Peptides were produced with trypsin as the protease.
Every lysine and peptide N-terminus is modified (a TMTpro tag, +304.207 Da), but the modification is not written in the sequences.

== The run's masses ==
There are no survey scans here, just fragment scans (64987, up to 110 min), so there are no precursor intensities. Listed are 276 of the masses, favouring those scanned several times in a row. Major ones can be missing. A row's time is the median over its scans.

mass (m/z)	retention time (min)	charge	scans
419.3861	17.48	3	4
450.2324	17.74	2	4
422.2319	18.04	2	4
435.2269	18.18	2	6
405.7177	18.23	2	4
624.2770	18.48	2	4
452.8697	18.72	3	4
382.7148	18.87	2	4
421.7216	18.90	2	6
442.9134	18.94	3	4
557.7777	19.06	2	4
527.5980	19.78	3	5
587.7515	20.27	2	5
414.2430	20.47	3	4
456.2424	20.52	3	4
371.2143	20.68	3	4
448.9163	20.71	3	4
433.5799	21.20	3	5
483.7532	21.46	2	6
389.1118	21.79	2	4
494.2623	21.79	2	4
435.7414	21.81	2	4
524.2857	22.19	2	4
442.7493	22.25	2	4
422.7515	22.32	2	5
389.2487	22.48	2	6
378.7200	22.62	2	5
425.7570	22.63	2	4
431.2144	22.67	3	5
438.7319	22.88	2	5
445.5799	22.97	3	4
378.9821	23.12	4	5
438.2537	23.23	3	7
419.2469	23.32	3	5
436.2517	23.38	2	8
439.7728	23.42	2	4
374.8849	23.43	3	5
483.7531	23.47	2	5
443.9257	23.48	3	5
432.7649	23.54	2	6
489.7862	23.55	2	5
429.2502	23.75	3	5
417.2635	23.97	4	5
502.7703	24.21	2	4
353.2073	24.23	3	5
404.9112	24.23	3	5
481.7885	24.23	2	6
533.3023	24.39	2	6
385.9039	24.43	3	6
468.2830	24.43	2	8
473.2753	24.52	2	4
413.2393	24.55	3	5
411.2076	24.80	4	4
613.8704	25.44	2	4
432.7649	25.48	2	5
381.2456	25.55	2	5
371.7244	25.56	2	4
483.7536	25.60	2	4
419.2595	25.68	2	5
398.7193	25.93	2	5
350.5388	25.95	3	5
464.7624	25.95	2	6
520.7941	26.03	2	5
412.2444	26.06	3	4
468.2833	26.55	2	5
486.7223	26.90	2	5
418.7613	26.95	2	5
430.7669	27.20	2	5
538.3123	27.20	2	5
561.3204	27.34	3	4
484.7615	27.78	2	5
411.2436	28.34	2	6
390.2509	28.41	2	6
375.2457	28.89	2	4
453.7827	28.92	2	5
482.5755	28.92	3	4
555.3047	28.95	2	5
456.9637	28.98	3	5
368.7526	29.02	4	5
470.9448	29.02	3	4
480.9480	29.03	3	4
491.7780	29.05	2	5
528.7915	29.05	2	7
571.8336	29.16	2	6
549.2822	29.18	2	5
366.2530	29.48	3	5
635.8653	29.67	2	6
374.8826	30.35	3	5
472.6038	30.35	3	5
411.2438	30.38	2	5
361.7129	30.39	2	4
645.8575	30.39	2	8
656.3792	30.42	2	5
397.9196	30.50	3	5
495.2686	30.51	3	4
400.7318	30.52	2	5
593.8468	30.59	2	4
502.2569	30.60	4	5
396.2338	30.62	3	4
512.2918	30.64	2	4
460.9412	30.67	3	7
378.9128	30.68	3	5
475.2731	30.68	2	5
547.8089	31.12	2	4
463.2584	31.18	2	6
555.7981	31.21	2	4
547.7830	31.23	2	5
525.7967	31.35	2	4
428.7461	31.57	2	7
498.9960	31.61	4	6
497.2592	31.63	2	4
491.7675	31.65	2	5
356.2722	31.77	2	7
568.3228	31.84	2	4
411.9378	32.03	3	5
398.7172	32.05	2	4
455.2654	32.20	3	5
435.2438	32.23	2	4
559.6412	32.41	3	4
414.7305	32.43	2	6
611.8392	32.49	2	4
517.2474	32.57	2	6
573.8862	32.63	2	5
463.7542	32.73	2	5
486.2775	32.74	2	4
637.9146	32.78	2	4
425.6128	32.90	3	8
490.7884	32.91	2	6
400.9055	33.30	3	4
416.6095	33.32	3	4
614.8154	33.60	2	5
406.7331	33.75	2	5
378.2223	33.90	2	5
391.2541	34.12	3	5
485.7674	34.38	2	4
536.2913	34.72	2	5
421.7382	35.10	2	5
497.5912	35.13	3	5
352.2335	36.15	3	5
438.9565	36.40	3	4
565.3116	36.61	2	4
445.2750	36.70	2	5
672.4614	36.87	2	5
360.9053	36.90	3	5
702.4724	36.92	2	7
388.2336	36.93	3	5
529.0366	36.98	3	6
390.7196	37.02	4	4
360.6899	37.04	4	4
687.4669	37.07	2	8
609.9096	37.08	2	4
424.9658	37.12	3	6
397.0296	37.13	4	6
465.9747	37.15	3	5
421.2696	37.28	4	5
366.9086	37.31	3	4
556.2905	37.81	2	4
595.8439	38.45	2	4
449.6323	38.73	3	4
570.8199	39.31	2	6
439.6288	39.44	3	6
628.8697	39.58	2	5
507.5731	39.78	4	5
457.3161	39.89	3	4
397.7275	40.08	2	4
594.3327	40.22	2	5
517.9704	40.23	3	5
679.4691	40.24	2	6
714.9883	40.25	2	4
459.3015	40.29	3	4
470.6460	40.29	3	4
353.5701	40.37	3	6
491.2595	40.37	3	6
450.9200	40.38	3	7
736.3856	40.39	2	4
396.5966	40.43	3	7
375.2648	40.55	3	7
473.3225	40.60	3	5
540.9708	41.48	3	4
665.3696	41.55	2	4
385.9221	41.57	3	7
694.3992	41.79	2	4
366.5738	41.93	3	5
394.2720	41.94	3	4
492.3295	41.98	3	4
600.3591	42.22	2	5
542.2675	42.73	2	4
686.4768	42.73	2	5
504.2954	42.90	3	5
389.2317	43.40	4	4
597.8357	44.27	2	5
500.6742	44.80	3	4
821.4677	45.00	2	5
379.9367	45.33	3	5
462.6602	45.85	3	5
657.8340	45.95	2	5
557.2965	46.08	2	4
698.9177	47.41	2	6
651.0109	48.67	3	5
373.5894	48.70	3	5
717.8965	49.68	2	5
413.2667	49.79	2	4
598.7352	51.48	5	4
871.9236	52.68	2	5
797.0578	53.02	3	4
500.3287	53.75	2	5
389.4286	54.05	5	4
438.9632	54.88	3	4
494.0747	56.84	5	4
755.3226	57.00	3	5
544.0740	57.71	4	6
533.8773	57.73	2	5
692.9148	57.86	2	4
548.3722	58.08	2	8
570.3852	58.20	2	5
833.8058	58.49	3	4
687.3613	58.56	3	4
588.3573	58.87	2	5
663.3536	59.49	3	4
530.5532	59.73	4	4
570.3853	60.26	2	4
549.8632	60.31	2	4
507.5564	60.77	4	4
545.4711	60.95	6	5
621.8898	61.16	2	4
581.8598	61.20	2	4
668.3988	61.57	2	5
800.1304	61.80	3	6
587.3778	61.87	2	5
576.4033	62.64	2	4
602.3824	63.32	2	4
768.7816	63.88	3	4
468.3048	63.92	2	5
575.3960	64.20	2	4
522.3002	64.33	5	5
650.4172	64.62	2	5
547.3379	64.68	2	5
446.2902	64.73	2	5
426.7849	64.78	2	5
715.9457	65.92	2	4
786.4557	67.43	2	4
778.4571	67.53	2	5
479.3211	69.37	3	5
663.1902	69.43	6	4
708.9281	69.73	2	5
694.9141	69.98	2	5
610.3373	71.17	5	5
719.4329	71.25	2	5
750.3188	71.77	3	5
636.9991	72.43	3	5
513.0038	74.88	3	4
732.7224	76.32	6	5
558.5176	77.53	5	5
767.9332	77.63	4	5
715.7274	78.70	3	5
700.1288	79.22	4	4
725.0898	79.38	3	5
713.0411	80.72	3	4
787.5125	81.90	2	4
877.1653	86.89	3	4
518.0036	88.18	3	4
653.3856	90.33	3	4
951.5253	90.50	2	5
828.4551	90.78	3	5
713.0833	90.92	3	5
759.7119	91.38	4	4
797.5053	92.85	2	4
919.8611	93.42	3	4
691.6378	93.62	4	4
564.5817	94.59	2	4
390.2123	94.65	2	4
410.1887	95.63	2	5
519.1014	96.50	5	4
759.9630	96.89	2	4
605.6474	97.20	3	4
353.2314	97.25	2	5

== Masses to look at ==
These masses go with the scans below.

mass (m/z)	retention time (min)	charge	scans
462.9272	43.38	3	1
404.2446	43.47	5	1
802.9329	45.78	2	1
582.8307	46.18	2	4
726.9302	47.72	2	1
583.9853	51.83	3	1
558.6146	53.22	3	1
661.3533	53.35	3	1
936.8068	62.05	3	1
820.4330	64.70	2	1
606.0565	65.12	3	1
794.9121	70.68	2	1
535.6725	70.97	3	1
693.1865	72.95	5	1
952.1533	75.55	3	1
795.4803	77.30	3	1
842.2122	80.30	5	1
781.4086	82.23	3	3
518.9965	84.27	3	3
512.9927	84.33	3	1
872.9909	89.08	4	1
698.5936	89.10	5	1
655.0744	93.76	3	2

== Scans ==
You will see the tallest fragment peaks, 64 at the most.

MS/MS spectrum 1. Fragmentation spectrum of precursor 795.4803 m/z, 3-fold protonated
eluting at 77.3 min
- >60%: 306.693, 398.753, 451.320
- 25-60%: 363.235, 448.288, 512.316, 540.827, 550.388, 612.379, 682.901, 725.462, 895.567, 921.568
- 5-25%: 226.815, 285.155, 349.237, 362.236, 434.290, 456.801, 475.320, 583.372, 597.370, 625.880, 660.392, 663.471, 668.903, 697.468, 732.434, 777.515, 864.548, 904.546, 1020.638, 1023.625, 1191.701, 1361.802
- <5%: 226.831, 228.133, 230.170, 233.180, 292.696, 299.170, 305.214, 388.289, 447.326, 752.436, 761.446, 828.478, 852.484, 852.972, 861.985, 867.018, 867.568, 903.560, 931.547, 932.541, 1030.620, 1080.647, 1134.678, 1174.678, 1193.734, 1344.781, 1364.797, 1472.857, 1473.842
Rank 1: GIHIAVQGLGNVGSNLVK
Confidence: uncertain, 50%
Other contenders: GLHIAVQGLGNVGSNLVK (uncertain, 50%)
Assignments, assuming the first: 398.753 = b(5)++, 451.320 = y(1), 306.693 = b(3)++, 540.827 = b(8)++, 550.388 = y(2), 363.235 = b(4)++, 612.379 = b(3), 921.568 = y(6), 512.316 = b(7)++, 448.288 = b(6)++, 895.567 = b(6), 682.901 = b(11)++, 725.462 = b(4), 475.320 = b(2), 663.471 = y(3), 625.880 = b(10)++, 777.515 = y(4), 434.290 = y(1)-NH3, 864.548 = y(5), 597.370 = b(9)++, 732.434 = b(12)++, 1023.625 = b(7), 1191.701 = y(9), 1020.638 = y(7), 697.468 = a(4), 362.236 = b(1), 285.155 = internal VQG, 904.546 = y(6)-NH3, 1361.802 = y(11), 1080.647 = b(8), 305.214 = whole tag, 903.560 = y(6)-H2O, 1134.678 = y(8), 1193.734 = b(9), 447.326 = a(2), 1364.797 = b(11), 752.436 = b(13)-NH3++, 867.568 = a(6), 1174.678 = y(9)-NH3, 299.170 = internal AVQ, 852.972 = b(15)-NH3++, 852.484 = b(15)-H2O++, 228.133 = internal VQ, 1344.781 = y(11)-NH3

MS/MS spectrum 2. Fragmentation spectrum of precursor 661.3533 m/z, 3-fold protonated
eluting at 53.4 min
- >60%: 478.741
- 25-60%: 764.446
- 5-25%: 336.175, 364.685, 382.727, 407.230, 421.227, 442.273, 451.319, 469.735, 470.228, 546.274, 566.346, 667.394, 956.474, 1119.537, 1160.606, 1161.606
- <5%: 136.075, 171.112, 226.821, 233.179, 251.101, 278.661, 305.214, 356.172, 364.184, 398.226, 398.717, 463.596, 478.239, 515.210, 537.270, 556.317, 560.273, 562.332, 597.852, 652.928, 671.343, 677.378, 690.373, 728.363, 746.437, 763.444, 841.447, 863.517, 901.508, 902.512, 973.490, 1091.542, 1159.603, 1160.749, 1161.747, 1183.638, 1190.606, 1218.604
Rank 1: HNDGLDYVPTDK
Confidence: secure, 99%
Assignments: 478.741 = b(6)++, 764.446 = y(4), 364.685 = b(4)++, 956.474 = b(6), 667.394 = y(3), 566.346 = y(2), 451.319 = y(1), 382.727 = y(4)++, 336.175 = b(3)++, 470.228 = b(6)-NH3++, 421.227 = b(5)++, 442.273 = b(1), 1119.537 = b(7), 469.735 = b(6)-H2O++, 560.273 = b(7)++, 136.075 = Y immonium, 728.363 = b(4), 671.343 = b(3), 1218.604 = b(8), 841.447 = b(5), 556.317 = b(2), 171.112 = internal GL, 278.661 = b(2)++, 305.214 = whole tag, 746.437 = y(4)-H2O, 1190.606 = a(8), 1091.542 = a(7), 863.517 = y(5), 356.172 = b(4)-NH3++

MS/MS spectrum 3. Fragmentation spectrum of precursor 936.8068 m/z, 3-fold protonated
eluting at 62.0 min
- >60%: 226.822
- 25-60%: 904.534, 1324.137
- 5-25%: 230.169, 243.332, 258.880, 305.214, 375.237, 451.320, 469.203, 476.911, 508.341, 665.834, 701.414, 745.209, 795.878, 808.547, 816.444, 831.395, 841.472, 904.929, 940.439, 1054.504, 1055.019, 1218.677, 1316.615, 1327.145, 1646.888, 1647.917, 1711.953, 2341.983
Rank 1: EHNFTREEQDAFAIDSYK
Confidence: probable, 90%
Assignments: 795.878 = b(10)++, 451.320 = y(1), 1054.504 = b(15)++, 816.444 = y(4), 831.395 = b(11)++, 904.929 = b(12)++, 701.414 = y(3), 305.214 = whole tag, 1218.677 = y(8)

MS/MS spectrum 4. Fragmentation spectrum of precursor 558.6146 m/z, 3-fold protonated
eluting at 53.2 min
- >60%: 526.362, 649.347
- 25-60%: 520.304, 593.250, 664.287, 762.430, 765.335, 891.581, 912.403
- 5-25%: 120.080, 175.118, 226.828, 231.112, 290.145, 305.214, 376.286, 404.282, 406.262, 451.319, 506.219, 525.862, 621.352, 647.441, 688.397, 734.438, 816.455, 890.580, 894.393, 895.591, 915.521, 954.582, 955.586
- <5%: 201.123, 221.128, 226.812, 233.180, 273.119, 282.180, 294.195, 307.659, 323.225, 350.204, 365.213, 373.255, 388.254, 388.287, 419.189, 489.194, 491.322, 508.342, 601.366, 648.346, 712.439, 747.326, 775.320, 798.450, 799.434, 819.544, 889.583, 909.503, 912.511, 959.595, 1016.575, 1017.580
Rank 1: TNEIFTASSEDR
Confidence: secure, 99%
Assignments: 649.347 = b(3), 765.335 = y(7), 912.403 = y(8), 593.250 = y(5), 762.430 = b(4), 664.287 = y(6), 520.304 = b(2), 120.080 = F immonium, 621.352 = a(3), 175.118 = y(1), 894.393 = y(8)-H2O, 506.219 = y(4), 290.145 = y(2), 406.262 = b(1), 734.438 = a(4), 305.214 = whole tag, 909.503 = b(5), 273.119 = y(2)-NH3, 747.326 = y(7)-H2O, 419.189 = y(3), 489.194 = y(4)-NH3

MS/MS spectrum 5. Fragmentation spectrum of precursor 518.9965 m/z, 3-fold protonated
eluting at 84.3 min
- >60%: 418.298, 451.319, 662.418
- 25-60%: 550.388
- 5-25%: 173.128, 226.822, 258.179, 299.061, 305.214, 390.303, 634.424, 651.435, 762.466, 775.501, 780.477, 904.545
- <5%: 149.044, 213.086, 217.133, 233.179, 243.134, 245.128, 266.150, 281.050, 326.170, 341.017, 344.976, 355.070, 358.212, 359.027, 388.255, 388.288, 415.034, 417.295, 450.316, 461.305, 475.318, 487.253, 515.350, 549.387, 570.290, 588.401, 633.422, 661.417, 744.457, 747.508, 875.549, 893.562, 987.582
Rank 1: IPFIETVK
Confidence: secure, 99%
Assignments: 418.298 = b(1), 662.418 = b(3), 451.319 = y(1), 550.388 = y(2), 651.435 = y(3), 775.501 = b(4), 390.303 = a(1), 634.424 = a(3), 762.466 = y(4)-H2O, 305.214 = whole tag, 780.477 = y(4), 904.545 = b(5), 987.582 = b(6)-H2O, 515.350 = b(2), 747.508 = a(4), 243.134 = internal IE, 245.128 = internal PF, 487.253 = internal PFIE, 358.212 = internal PFI, 217.133 = internal PF-CO, 893.562 = y(5), 875.549 = y(5)-H2O, 633.422 = y(3)-H2O

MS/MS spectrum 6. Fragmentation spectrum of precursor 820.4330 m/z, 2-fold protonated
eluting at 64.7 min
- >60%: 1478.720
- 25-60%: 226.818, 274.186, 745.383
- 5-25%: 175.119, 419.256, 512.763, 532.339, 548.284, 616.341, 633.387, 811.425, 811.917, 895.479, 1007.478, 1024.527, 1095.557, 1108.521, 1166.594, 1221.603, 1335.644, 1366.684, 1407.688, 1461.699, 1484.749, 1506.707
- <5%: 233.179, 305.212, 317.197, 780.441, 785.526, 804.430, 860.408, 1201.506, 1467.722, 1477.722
Rank 1: NLTFDEAAAEVR
Confidence: secure, 99%
Assignments: 745.383 = y(7), 274.186 = y(2), 895.479 = b(5), 616.341 = y(6), 419.256 = b(1), 1108.521 = y(10), 1221.603 = y(11), 811.917 = precursor-NH3++, 532.339 = b(2), 633.387 = b(3), 1007.478 = y(9), 175.119 = y(1), 1024.527 = b(6), 811.425 = precursor-H2O++, 1366.684 = b(10), 1166.594 = b(8), 1095.557 = b(7), 860.408 = y(8), 305.212 = whole tag

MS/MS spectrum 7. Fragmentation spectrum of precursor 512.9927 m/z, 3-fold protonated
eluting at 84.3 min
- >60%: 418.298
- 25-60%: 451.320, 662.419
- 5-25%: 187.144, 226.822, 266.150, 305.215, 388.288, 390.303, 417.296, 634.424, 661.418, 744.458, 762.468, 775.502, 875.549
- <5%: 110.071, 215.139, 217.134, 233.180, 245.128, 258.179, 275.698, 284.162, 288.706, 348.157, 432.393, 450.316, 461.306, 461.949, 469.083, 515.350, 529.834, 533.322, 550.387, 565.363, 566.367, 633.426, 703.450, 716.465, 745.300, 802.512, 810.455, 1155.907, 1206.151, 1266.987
Against scan 5, this peptide measures about 18.01 Da lighter. Recurring here: scan 5's b(1), b(2), b(3), b(4), y(1) and y(2). Moved by the same mass: scan 5's y(3) to 633.426, y(4) to 762.468, y(5) to 875.549.
Rank 1: IPFIET[Dehydrated]VK
Confidence: probable, 85%
Assignments: 418.298 = b(1), 662.419 = b(3), 451.320 = y(1), 762.468 = y(4), 305.215 = whole tag, 390.303 = a(1), 634.424 = a(3), 744.458 = y(4)-H2O, 875.549 = y(5), 775.502 = b(4), 515.350 = b(2), 633.426 = y(3), 550.387 = y(2), 217.134 = internal PF-CO, 245.128 = internal PF, 275.698 = y(2)++

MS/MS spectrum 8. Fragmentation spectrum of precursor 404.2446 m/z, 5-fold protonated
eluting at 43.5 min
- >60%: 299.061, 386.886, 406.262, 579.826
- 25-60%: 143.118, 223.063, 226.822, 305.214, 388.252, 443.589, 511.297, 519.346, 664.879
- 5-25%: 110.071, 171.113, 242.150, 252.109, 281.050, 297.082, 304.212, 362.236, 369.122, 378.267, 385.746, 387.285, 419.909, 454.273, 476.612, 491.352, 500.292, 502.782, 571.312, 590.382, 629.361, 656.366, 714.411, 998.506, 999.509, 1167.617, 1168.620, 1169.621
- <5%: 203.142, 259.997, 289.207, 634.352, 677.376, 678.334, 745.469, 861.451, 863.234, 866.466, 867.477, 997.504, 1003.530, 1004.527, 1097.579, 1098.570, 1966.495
Rank 1: TLAVAVHNHYKR
Confidence: secure, 99%
Assignments: 406.262 = b(1), 579.826 = y(6)++, 386.886 = y(6)+++, 519.346 = b(2), 664.879 = y(8)++, 443.589 = y(8)+++, 143.118 = internal AV-CO, 511.297 = y(5)++, 305.214 = whole tag, 629.361 = y(7)++, 476.612 = y(9)+++, 419.909 = y(7)+++, 590.382 = b(3), 171.113 = internal AV, 454.273 = y(4)++, 110.071 = H immonium, 378.267 = a(1), 491.352 = a(2), 571.312 = y(6)-NH3++, 304.212 = y(2)++, 252.109 = internal HN, 385.746 = y(3)++, 500.292 = y(10)+++, 242.150 = internal AVA, 656.366 = y(8)-NH3++, 502.782 = y(5)-NH3++, 714.411 = y(9)++, 203.142 = y(2)+++

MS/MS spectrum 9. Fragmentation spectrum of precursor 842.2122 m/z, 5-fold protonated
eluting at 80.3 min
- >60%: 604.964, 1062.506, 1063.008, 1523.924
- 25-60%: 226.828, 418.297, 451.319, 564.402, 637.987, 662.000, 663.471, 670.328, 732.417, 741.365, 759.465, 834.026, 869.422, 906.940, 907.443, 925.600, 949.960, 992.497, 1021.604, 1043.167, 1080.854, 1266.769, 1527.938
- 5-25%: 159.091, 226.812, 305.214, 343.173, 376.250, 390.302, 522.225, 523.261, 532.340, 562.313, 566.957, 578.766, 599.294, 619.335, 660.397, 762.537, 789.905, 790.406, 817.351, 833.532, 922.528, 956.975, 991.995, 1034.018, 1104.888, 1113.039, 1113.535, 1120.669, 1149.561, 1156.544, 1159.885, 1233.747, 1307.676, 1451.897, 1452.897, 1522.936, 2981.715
Rank 1: AADGLWEEHRVEDVATPEGFDRDPELVQAFYNAR
Confidence: probable, 90%
Assignments: 1063.008 = y(18)++ M+1, 604.964 = b(13)+++, 1062.506 = y(18)++, 907.443 = b(13)++ M+1, 869.422 = y(7), 906.940 = b(13)++, 741.365 = y(6), 732.417 = b(5), 670.328 = y(5), 992.497 = b(15)++ M+1, 637.987 = b(14)+++, 1113.535 = b(27)+++, 619.335 = b(4), 991.995 = b(15)++, 1307.676 = y(11), 562.313 = b(3), 523.261 = y(4), 159.091 = W immonium, 790.406 = y(13)++ M+1, 1113.039 = y(19)++, 305.214 = whole tag, 789.905 = y(13)++, 376.250 = b(1), 343.173 = y(3)-NH3
Likely interfering peptide: INQVYVVLK (2+, m/z 842.53): 451.319 = y(1), 532.340 = b(2), 564.402 = y(2), 660.397 = b(3), 663.471 = y(3), 759.465 = b(4), 762.537 = y(4), 922.528 = b(5), 925.600 = y(5), 1120.669 = b(7), 1233.747 = b(8), 1266.769 = y(8)

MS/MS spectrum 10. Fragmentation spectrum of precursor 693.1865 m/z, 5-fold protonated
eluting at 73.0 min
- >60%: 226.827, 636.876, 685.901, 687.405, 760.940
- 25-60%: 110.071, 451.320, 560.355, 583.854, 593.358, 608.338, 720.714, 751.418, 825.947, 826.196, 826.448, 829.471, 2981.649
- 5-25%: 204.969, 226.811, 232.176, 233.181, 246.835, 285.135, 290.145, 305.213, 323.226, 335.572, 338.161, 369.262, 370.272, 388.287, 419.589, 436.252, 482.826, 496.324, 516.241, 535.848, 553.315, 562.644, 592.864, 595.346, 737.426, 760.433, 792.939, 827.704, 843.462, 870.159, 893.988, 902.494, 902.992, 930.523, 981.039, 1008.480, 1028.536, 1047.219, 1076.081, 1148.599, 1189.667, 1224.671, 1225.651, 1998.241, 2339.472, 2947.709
Rank 1: KINSDFGMTTTHFAILQKPEDR
Confidence: secure, 99%
Assignments: 760.940 = y(10)++, 685.901 = b(7)++, 687.405 = y(9)++, 583.854 = b(5)++, 751.418 = b(8)++, 110.071 = H immonium, 829.471 = y(11)++, 720.714 = b(14)+++, 843.462 = b(10)-H2O++, 553.315 = y(11)+++, 516.241 = y(4), 902.992 = b(11)++, 893.988 = b(11)-H2O++, 595.346 = y(7)++, 369.262 = b(1)++, 290.145 = y(2), 930.523 = y(13)++, 981.039 = y(14)++, 305.213 = whole tag, 792.939 = b(9)-H2O++, 482.826 = b(3)++, 1148.599 = y(17)++, 285.135 = internal HF

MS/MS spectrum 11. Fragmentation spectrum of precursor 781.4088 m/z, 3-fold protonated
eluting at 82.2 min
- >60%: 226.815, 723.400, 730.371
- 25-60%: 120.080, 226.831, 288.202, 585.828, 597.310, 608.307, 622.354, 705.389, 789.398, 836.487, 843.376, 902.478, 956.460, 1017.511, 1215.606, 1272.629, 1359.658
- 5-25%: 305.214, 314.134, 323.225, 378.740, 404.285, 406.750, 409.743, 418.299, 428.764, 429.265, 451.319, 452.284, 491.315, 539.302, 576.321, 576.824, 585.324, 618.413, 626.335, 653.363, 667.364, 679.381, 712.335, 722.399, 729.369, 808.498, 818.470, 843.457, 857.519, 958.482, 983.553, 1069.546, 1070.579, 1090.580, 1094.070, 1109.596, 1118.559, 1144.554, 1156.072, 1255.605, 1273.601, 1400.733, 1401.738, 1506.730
Rank 1: SVMTLFSGPTDIYSHQVR
Confidence: secure, 99%
Assignments: 723.400 = b(4), 836.487 = b(5), 789.398 = y(6), 1215.606 = y(10), 902.478 = y(7), 120.080 = F immonium, 705.389 = b(4)-H2O, 1359.658 = y(12), 622.354 = b(3), 1017.511 = y(8), 1272.629 = y(11), 608.307 = y(10)++, 626.335 = y(5), 491.315 = b(2), 305.214 = whole tag, 1118.559 = y(9), 314.134 = internal PTD, 983.553 = b(6), 1506.730 = y(13), 818.470 = b(5)-H2O, 1109.596 = b(8)-H2O, 1255.605 = y(11)-NH3, 1070.579 = b(7), 539.302 = y(4)
Likely interfering peptide: FYDIDEGEILMDGHDLR (3+, m/z 781.38): 288.202 = y(2), 597.310 = y(5), 712.335 = y(6), 730.371 = b(3), 843.376 = y(7), 843.457 = b(4), 956.460 = y(8), 958.482 = b(5), 1069.546 = y(9)

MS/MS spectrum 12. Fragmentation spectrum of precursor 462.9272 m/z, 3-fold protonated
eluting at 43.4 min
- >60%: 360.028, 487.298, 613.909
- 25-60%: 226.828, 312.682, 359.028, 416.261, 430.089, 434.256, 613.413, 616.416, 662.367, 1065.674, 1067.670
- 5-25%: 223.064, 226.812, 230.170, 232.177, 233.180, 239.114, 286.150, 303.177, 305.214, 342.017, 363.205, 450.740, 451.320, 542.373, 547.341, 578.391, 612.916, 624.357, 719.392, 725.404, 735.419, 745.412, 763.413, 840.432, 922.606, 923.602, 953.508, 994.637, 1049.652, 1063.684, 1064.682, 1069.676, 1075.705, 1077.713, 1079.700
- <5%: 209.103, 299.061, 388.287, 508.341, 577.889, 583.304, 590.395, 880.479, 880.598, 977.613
Rank 1: ELDTHALQR
Confidence: secure, 99%
Assignments: 487.298 = y(4), 662.367 = b(3), 312.682 = y(5)++, 434.256 = b(1), 416.261 = y(3), 763.413 = b(4), 624.357 = y(5), 305.214 = whole tag, 840.432 = y(7), 953.508 = y(8), 547.341 = b(2), 363.205 = y(6)++, 725.404 = y(6), 450.740 = b(5)++, 286.150 = y(2)-NH3, 303.177 = y(2), 735.419 = a(4)

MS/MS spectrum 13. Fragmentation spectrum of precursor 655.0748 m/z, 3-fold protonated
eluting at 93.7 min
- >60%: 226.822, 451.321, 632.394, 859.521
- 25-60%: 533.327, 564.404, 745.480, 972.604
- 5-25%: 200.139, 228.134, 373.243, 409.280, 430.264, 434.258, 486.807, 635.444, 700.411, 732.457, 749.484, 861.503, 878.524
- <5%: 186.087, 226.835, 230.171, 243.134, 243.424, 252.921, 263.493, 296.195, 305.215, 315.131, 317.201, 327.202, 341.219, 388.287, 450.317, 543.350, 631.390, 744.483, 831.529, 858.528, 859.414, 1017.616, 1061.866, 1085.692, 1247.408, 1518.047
Rank 1: EVVINLIENAIK
Confidence: secure, 99%
Assignments: 859.521 = b(5), 632.394 = b(3), 451.321 = y(1), 564.404 = y(2), 745.480 = b(4), 972.604 = b(6), 533.327 = b(2), 878.524 = y(5), 749.484 = y(4), 228.134 = internal IN, 635.444 = y(3), 861.503 = y(5)-NH3, 434.258 = b(1), 732.457 = y(4)-NH3, 200.139 = internal IN-CO, 243.134 = internal IE, 186.087 = internal NA, 1085.692 = b(7), 315.131 = internal ENA, 831.529 = a(5), 341.219 = internal INL, 327.202 = internal VIN, 305.215 = whole tag

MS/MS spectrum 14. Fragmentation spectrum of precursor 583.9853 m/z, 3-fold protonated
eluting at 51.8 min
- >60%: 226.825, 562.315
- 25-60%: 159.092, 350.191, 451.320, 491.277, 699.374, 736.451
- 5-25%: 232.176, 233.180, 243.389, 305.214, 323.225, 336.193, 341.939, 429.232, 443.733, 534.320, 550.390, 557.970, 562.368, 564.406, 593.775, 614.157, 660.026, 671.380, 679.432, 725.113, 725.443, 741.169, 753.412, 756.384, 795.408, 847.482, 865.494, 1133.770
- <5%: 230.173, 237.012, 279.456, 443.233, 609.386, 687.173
Rank 1: GQ[Deamidated]AHWEGDIK
Confidence: secure, 98%
Assignments: 562.315 = b(3), 451.320 = y(1), 699.374 = b(4), 350.191 = b(4)++, 159.092 = W immonium, 736.451 = y(4), 491.277 = b(2), 593.775 = b(8)++, 564.406 = y(2), 865.494 = y(5), 671.380 = a(4), 305.214 = whole tag, 534.320 = a(3), 847.482 = y(5)-H2O, 679.432 = y(3), 443.733 = b(5)++ M+1, 443.233 = b(5)++

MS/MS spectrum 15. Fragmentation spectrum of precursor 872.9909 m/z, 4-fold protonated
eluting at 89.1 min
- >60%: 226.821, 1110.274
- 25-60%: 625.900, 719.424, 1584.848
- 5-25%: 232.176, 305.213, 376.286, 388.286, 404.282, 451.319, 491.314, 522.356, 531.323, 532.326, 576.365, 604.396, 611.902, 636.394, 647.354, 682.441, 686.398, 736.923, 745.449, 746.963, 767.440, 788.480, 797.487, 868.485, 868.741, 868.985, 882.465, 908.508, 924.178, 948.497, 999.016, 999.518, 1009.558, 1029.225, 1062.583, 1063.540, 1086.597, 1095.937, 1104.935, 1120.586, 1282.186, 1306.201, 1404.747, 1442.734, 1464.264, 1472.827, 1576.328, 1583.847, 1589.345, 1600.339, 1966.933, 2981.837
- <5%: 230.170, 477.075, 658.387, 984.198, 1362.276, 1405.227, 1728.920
Rank 1: VSLDKVIETMYETGKDMNAK
Confidence: secure, 99%
Assignments: 625.900 = b(6)++, 719.424 = b(4), 1584.848 = y(9)-NH3, 767.440 = y(4), 682.441 = b(7)++, 746.963 = b(8)++, 404.282 = b(1), 451.319 = y(1), 868.741 = precursor-NH3++++, 882.465 = y(5), 736.923 = y(8)++, 305.213 = whole tag, 636.394 = y(3), 797.487 = b(9)++, 576.365 = b(5)++, 868.985 = precursor-NH3++++ M+1, 924.178 = y(16)+++, 522.356 = y(2), 686.398 = y(7)++, 999.518 = y(12)++ M+1, 868.485 = precursor-H2O++++, 1063.540 = y(13)++, 376.286 = a(1), 1029.225 = y(19)+++, 604.396 = b(3), 491.314 = b(2), 999.016 = y(12)++, 948.497 = y(11)++, 1472.827 = y(8), 788.480 = b(9)-H2O++

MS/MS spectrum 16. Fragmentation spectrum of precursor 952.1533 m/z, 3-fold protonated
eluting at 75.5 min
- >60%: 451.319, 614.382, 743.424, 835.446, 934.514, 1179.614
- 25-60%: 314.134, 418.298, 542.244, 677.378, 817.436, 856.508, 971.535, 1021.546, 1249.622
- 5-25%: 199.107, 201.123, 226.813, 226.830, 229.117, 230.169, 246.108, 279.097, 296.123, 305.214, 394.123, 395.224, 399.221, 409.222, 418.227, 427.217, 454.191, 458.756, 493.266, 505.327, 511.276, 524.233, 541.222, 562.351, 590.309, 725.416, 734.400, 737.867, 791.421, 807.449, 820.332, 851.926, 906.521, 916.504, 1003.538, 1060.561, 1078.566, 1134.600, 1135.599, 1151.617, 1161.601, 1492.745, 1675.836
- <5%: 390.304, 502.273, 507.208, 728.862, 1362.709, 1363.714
Rank 1: LSGDGTVSGTPTDIDYDLEYK
Confidence: secure, 99%
Assignments: 614.382 = y(2), 451.319 = y(1), 835.446 = b(6), 934.514 = b(7), 743.424 = y(3), 1179.614 = b(10), 314.134 = internal PTD, 542.244 = internal PTDID, 677.378 = b(4), 856.508 = y(4), 971.535 = y(5), 817.436 = b(6)-H2O, 1021.546 = b(8), 1249.622 = y(7), 418.298 = b(1), 1078.566 = b(9), 1161.601 = b(10)-H2O, 1135.599 = y(6) M+1, 734.400 = b(5), 1134.600 = y(6), 296.123 = internal PTD-H2O, 916.504 = b(7)-H2O, 394.123 = internal DYD, 1151.617 = a(10), 427.217 = internal PTDI, 505.327 = b(2), 906.521 = a(7), 305.214 = whole tag, 1060.561 = b(9)-H2O, 807.449 = a(6), 1675.836 = y(11), 725.416 = y(3)-H2O, 1003.538 = b(8)-H2O, 1492.745 = b(13), 562.351 = b(3), 199.107 = internal TP, 229.117 = internal DI, 279.097 = internal DY, 201.123 = internal TV, 246.108 = internal SGT, 1363.714 = y(8) M+1, 390.304 = a(1), 1362.709 = y(8), 507.208 = internal DIDY

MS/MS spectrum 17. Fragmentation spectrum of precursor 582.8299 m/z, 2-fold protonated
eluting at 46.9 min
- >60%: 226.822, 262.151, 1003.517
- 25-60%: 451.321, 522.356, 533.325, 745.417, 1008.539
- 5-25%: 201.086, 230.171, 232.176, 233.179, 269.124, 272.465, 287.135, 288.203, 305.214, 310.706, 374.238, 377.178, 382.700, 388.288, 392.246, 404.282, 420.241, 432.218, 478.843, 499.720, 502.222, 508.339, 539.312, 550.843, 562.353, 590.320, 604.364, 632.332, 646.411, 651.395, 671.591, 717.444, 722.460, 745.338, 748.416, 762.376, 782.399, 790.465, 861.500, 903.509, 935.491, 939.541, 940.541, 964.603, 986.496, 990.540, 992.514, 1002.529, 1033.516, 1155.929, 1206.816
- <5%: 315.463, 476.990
Rank 1: DIISGAER
Confidence: probable, 90%
Assignments: 745.417 = y(7), 533.325 = b(2), 420.241 = b(1), 305.214 = whole tag, 392.246 = a(1), 990.540 = b(7), 861.500 = b(6), 632.332 = y(6), 790.465 = b(5), 287.135 = y(2)-NH3, 646.411 = b(3), 432.218 = y(4), 502.222 = y(5)-NH3

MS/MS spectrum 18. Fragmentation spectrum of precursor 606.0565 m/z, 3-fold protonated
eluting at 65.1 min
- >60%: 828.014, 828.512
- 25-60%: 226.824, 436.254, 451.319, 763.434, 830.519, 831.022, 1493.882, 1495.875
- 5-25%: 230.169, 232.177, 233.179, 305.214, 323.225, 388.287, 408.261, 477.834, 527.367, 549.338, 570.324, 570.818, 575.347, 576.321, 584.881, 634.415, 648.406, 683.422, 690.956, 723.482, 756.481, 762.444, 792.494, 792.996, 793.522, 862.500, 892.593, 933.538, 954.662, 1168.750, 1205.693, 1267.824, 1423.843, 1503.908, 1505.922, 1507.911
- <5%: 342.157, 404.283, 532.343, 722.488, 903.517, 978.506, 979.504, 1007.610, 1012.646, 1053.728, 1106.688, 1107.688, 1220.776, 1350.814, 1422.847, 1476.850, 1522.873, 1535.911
Rank 1: MIVDVAKK
Confidence: secure, 99%
Assignments: 763.434 = b(4), 436.254 = b(1), 451.319 = y(1), 527.367 = y(4)++, 549.338 = b(2), 305.214 = whole tag, 862.500 = b(5), 1168.750 = y(5), 648.406 = b(3), 634.415 = y(6)++, 933.538 = b(6), 408.261 = a(1), 954.662 = y(3), 584.881 = y(5)++, 683.422 = b(7)++, 477.834 = y(3)++, 690.956 = y(7)++, 1267.824 = y(6), 1053.728 = y(4)

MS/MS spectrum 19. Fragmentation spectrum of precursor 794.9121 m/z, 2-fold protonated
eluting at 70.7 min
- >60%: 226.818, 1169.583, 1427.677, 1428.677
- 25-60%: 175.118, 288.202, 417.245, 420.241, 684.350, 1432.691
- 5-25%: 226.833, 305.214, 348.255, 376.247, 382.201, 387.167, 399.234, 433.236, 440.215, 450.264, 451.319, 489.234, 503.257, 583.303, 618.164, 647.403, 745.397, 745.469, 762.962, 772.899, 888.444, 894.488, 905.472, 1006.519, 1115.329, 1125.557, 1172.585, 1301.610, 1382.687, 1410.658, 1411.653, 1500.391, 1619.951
Rank 1: DYTPLYDELR
Confidence: secure, 99%
Assignments: 1169.583 = y(9), 417.245 = y(3), 288.202 = y(2), 684.350 = b(3), 420.241 = b(1), 175.118 = y(1), 905.472 = y(7), 894.488 = b(5), 583.303 = b(2), 305.214 = whole tag, 1006.519 = y(8), 489.234 = internal PLYD, 1172.585 = b(7), 888.444 = y(7)-NH3, 399.234 = y(3)-H2O, 1301.610 = b(8)

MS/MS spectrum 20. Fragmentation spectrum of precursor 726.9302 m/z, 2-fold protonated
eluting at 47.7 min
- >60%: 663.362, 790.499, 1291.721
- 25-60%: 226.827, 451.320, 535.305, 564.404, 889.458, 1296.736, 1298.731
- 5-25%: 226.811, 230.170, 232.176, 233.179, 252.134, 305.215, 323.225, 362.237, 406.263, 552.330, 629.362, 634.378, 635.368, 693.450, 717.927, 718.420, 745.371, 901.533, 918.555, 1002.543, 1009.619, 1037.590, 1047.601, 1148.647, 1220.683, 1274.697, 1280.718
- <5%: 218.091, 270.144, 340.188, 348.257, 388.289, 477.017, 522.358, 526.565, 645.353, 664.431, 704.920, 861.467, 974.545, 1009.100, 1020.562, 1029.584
Rank 1: TEQPELK
Confidence: secure, 99%
Assignments: 790.499 = y(4), 663.362 = b(3), 535.305 = b(2), 451.320 = y(1), 564.404 = y(2), 889.458 = b(5), 635.368 = a(3), 1002.543 = b(6), 406.263 = b(1), 901.533 = y(5)-NH3, 717.927 = precursor-H2O++, 305.215 = whole tag, 1047.601 = y(6), 718.420 = precursor-NH3++, 918.555 = y(5), 693.450 = y(3), 861.467 = a(5), 340.188 = internal PEL, 974.545 = a(6), 645.353 = b(3)-H2O, 1029.584 = y(6)-H2O

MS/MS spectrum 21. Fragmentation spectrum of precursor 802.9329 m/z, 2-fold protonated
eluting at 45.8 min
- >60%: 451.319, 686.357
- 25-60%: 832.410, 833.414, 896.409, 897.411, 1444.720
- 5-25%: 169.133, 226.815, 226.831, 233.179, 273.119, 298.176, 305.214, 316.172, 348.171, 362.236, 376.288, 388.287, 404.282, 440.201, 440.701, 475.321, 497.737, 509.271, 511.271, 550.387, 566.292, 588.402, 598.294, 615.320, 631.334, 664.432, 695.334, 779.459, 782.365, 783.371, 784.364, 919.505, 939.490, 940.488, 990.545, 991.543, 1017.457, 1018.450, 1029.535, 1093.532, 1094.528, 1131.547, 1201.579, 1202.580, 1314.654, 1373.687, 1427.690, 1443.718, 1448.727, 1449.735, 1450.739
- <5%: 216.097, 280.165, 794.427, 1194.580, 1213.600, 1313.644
Rank 1: VAITDDAPSQQR
Confidence: probable, 90%
Assignments: 686.357 = y(6), 404.282 = b(1), 305.214 = whole tag, 919.505 = b(6), 475.321 = b(2), 376.288 = a(1), 588.402 = b(3), 615.320 = y(5), 783.371 = y(7)-H2O, 1201.579 = y(11), 784.364 = y(7)-NH3, 598.294 = y(5)-NH3, 1017.457 = y(9), 990.545 = b(7)

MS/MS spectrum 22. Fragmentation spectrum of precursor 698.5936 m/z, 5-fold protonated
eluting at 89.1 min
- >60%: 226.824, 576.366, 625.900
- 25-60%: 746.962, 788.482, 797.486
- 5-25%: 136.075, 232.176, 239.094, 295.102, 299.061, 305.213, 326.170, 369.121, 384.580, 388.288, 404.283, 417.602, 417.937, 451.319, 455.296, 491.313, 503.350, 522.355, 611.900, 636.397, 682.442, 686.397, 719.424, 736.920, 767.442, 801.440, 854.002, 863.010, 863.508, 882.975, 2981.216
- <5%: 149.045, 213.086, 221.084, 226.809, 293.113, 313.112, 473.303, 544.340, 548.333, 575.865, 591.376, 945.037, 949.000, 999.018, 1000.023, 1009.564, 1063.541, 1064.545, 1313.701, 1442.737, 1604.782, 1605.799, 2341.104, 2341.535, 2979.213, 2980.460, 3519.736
The same neutral mass as scan 15, in a different charge state and at about the same time. Shared peaks include that scan's y(1), y(2), y(3), y(4), y(7)++, y(8)++, y(12)++ and y(13)++.
Rank 1: VSLDKVIETMYETGKDMNAK
Confidence: secure, 99%
Assignments: 625.900 = b(6)++, 576.366 = b(5)++, 746.962 = b(8)++, 797.486 = b(9)++, 788.482 = b(9)-H2O++, 682.442 = b(7)++, 522.355 = y(2), 686.397 = y(7)++, 736.920 = y(8)++, 451.319 = y(1), 636.397 = y(3), 882.975 = y(10)++, 801.440 = y(9)++, 136.075 = Y immonium, 305.213 = whole tag, 863.508 = b(10)++ M+1, 767.442 = y(4), 719.424 = b(4), 863.010 = b(10)++, 404.283 = b(1), 854.002 = b(10)-H2O++, 491.313 = b(2), 548.333 = internal DK, 293.113 = internal YE, 591.376 = internal TGK, 999.018 = y(12)++, 473.303 = b(2)-H2O, 1063.541 = y(13)++

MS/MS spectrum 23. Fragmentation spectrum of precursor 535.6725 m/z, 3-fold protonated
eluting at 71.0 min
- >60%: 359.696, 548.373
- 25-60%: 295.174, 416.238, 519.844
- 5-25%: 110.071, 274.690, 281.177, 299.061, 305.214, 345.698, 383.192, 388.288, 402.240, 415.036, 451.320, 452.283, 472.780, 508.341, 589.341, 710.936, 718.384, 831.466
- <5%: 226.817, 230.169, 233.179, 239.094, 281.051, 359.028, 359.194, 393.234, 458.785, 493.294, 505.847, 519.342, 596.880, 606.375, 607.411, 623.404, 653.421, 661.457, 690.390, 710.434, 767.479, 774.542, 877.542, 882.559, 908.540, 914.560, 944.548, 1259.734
Rank 1: FHEILIPK
Confidence: secure, 99%
Assignments: 359.696 = b(3)++, 548.373 = y(2), 416.238 = b(4)++, 295.174 = b(2)++, 718.384 = b(3), 451.320 = y(1), 452.283 = b(1), 589.341 = b(2), 274.690 = y(2)++, 305.214 = whole tag, 472.780 = b(5)++, 110.071 = H immonium, 831.466 = b(4), 661.457 = y(3), 944.548 = b(5), 690.390 = a(3), 774.542 = y(4)

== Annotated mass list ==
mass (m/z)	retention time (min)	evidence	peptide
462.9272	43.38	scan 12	ELDTHALQR
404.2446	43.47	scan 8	TLAVAVHNHYKR
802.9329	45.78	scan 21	VAITDDAPSQQR
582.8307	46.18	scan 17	DIISGAER
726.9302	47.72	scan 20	TEQPELK
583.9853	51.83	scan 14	GQ[Deamidated]AHWEGDIK
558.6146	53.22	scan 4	TNEIFTASSEDR
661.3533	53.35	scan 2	HNDGLDYVPTDK
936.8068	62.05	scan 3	EHNFTREEQDAFAIDSYK
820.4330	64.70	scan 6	NLTFDEAAAEVR
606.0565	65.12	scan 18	MIVDVAKK
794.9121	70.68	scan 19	DYTPLYDELR
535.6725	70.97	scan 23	FHEILIPK
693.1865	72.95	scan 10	KINSDFGMTTTHFAILQKPEDR
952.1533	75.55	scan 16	LSGDGTVSGTPTDIDYDLEYK
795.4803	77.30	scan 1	GIHIAVQGLGNVGSNLVK (I or L uncertain)
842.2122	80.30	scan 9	AADGLWEEHRVEDVATPEGFDRDPELVQAFYNAR
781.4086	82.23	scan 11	SVMTLFSGPTDIYSHQVR
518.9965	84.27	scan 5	IPFIETVK
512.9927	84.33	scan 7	IPFIET[Dehydrated]VK
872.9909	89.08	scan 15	VSLDKVIETMYETGKDMNAK
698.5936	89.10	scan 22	VSLDKVIETMYETGKDMNAK
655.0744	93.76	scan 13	EVVINLIENAIK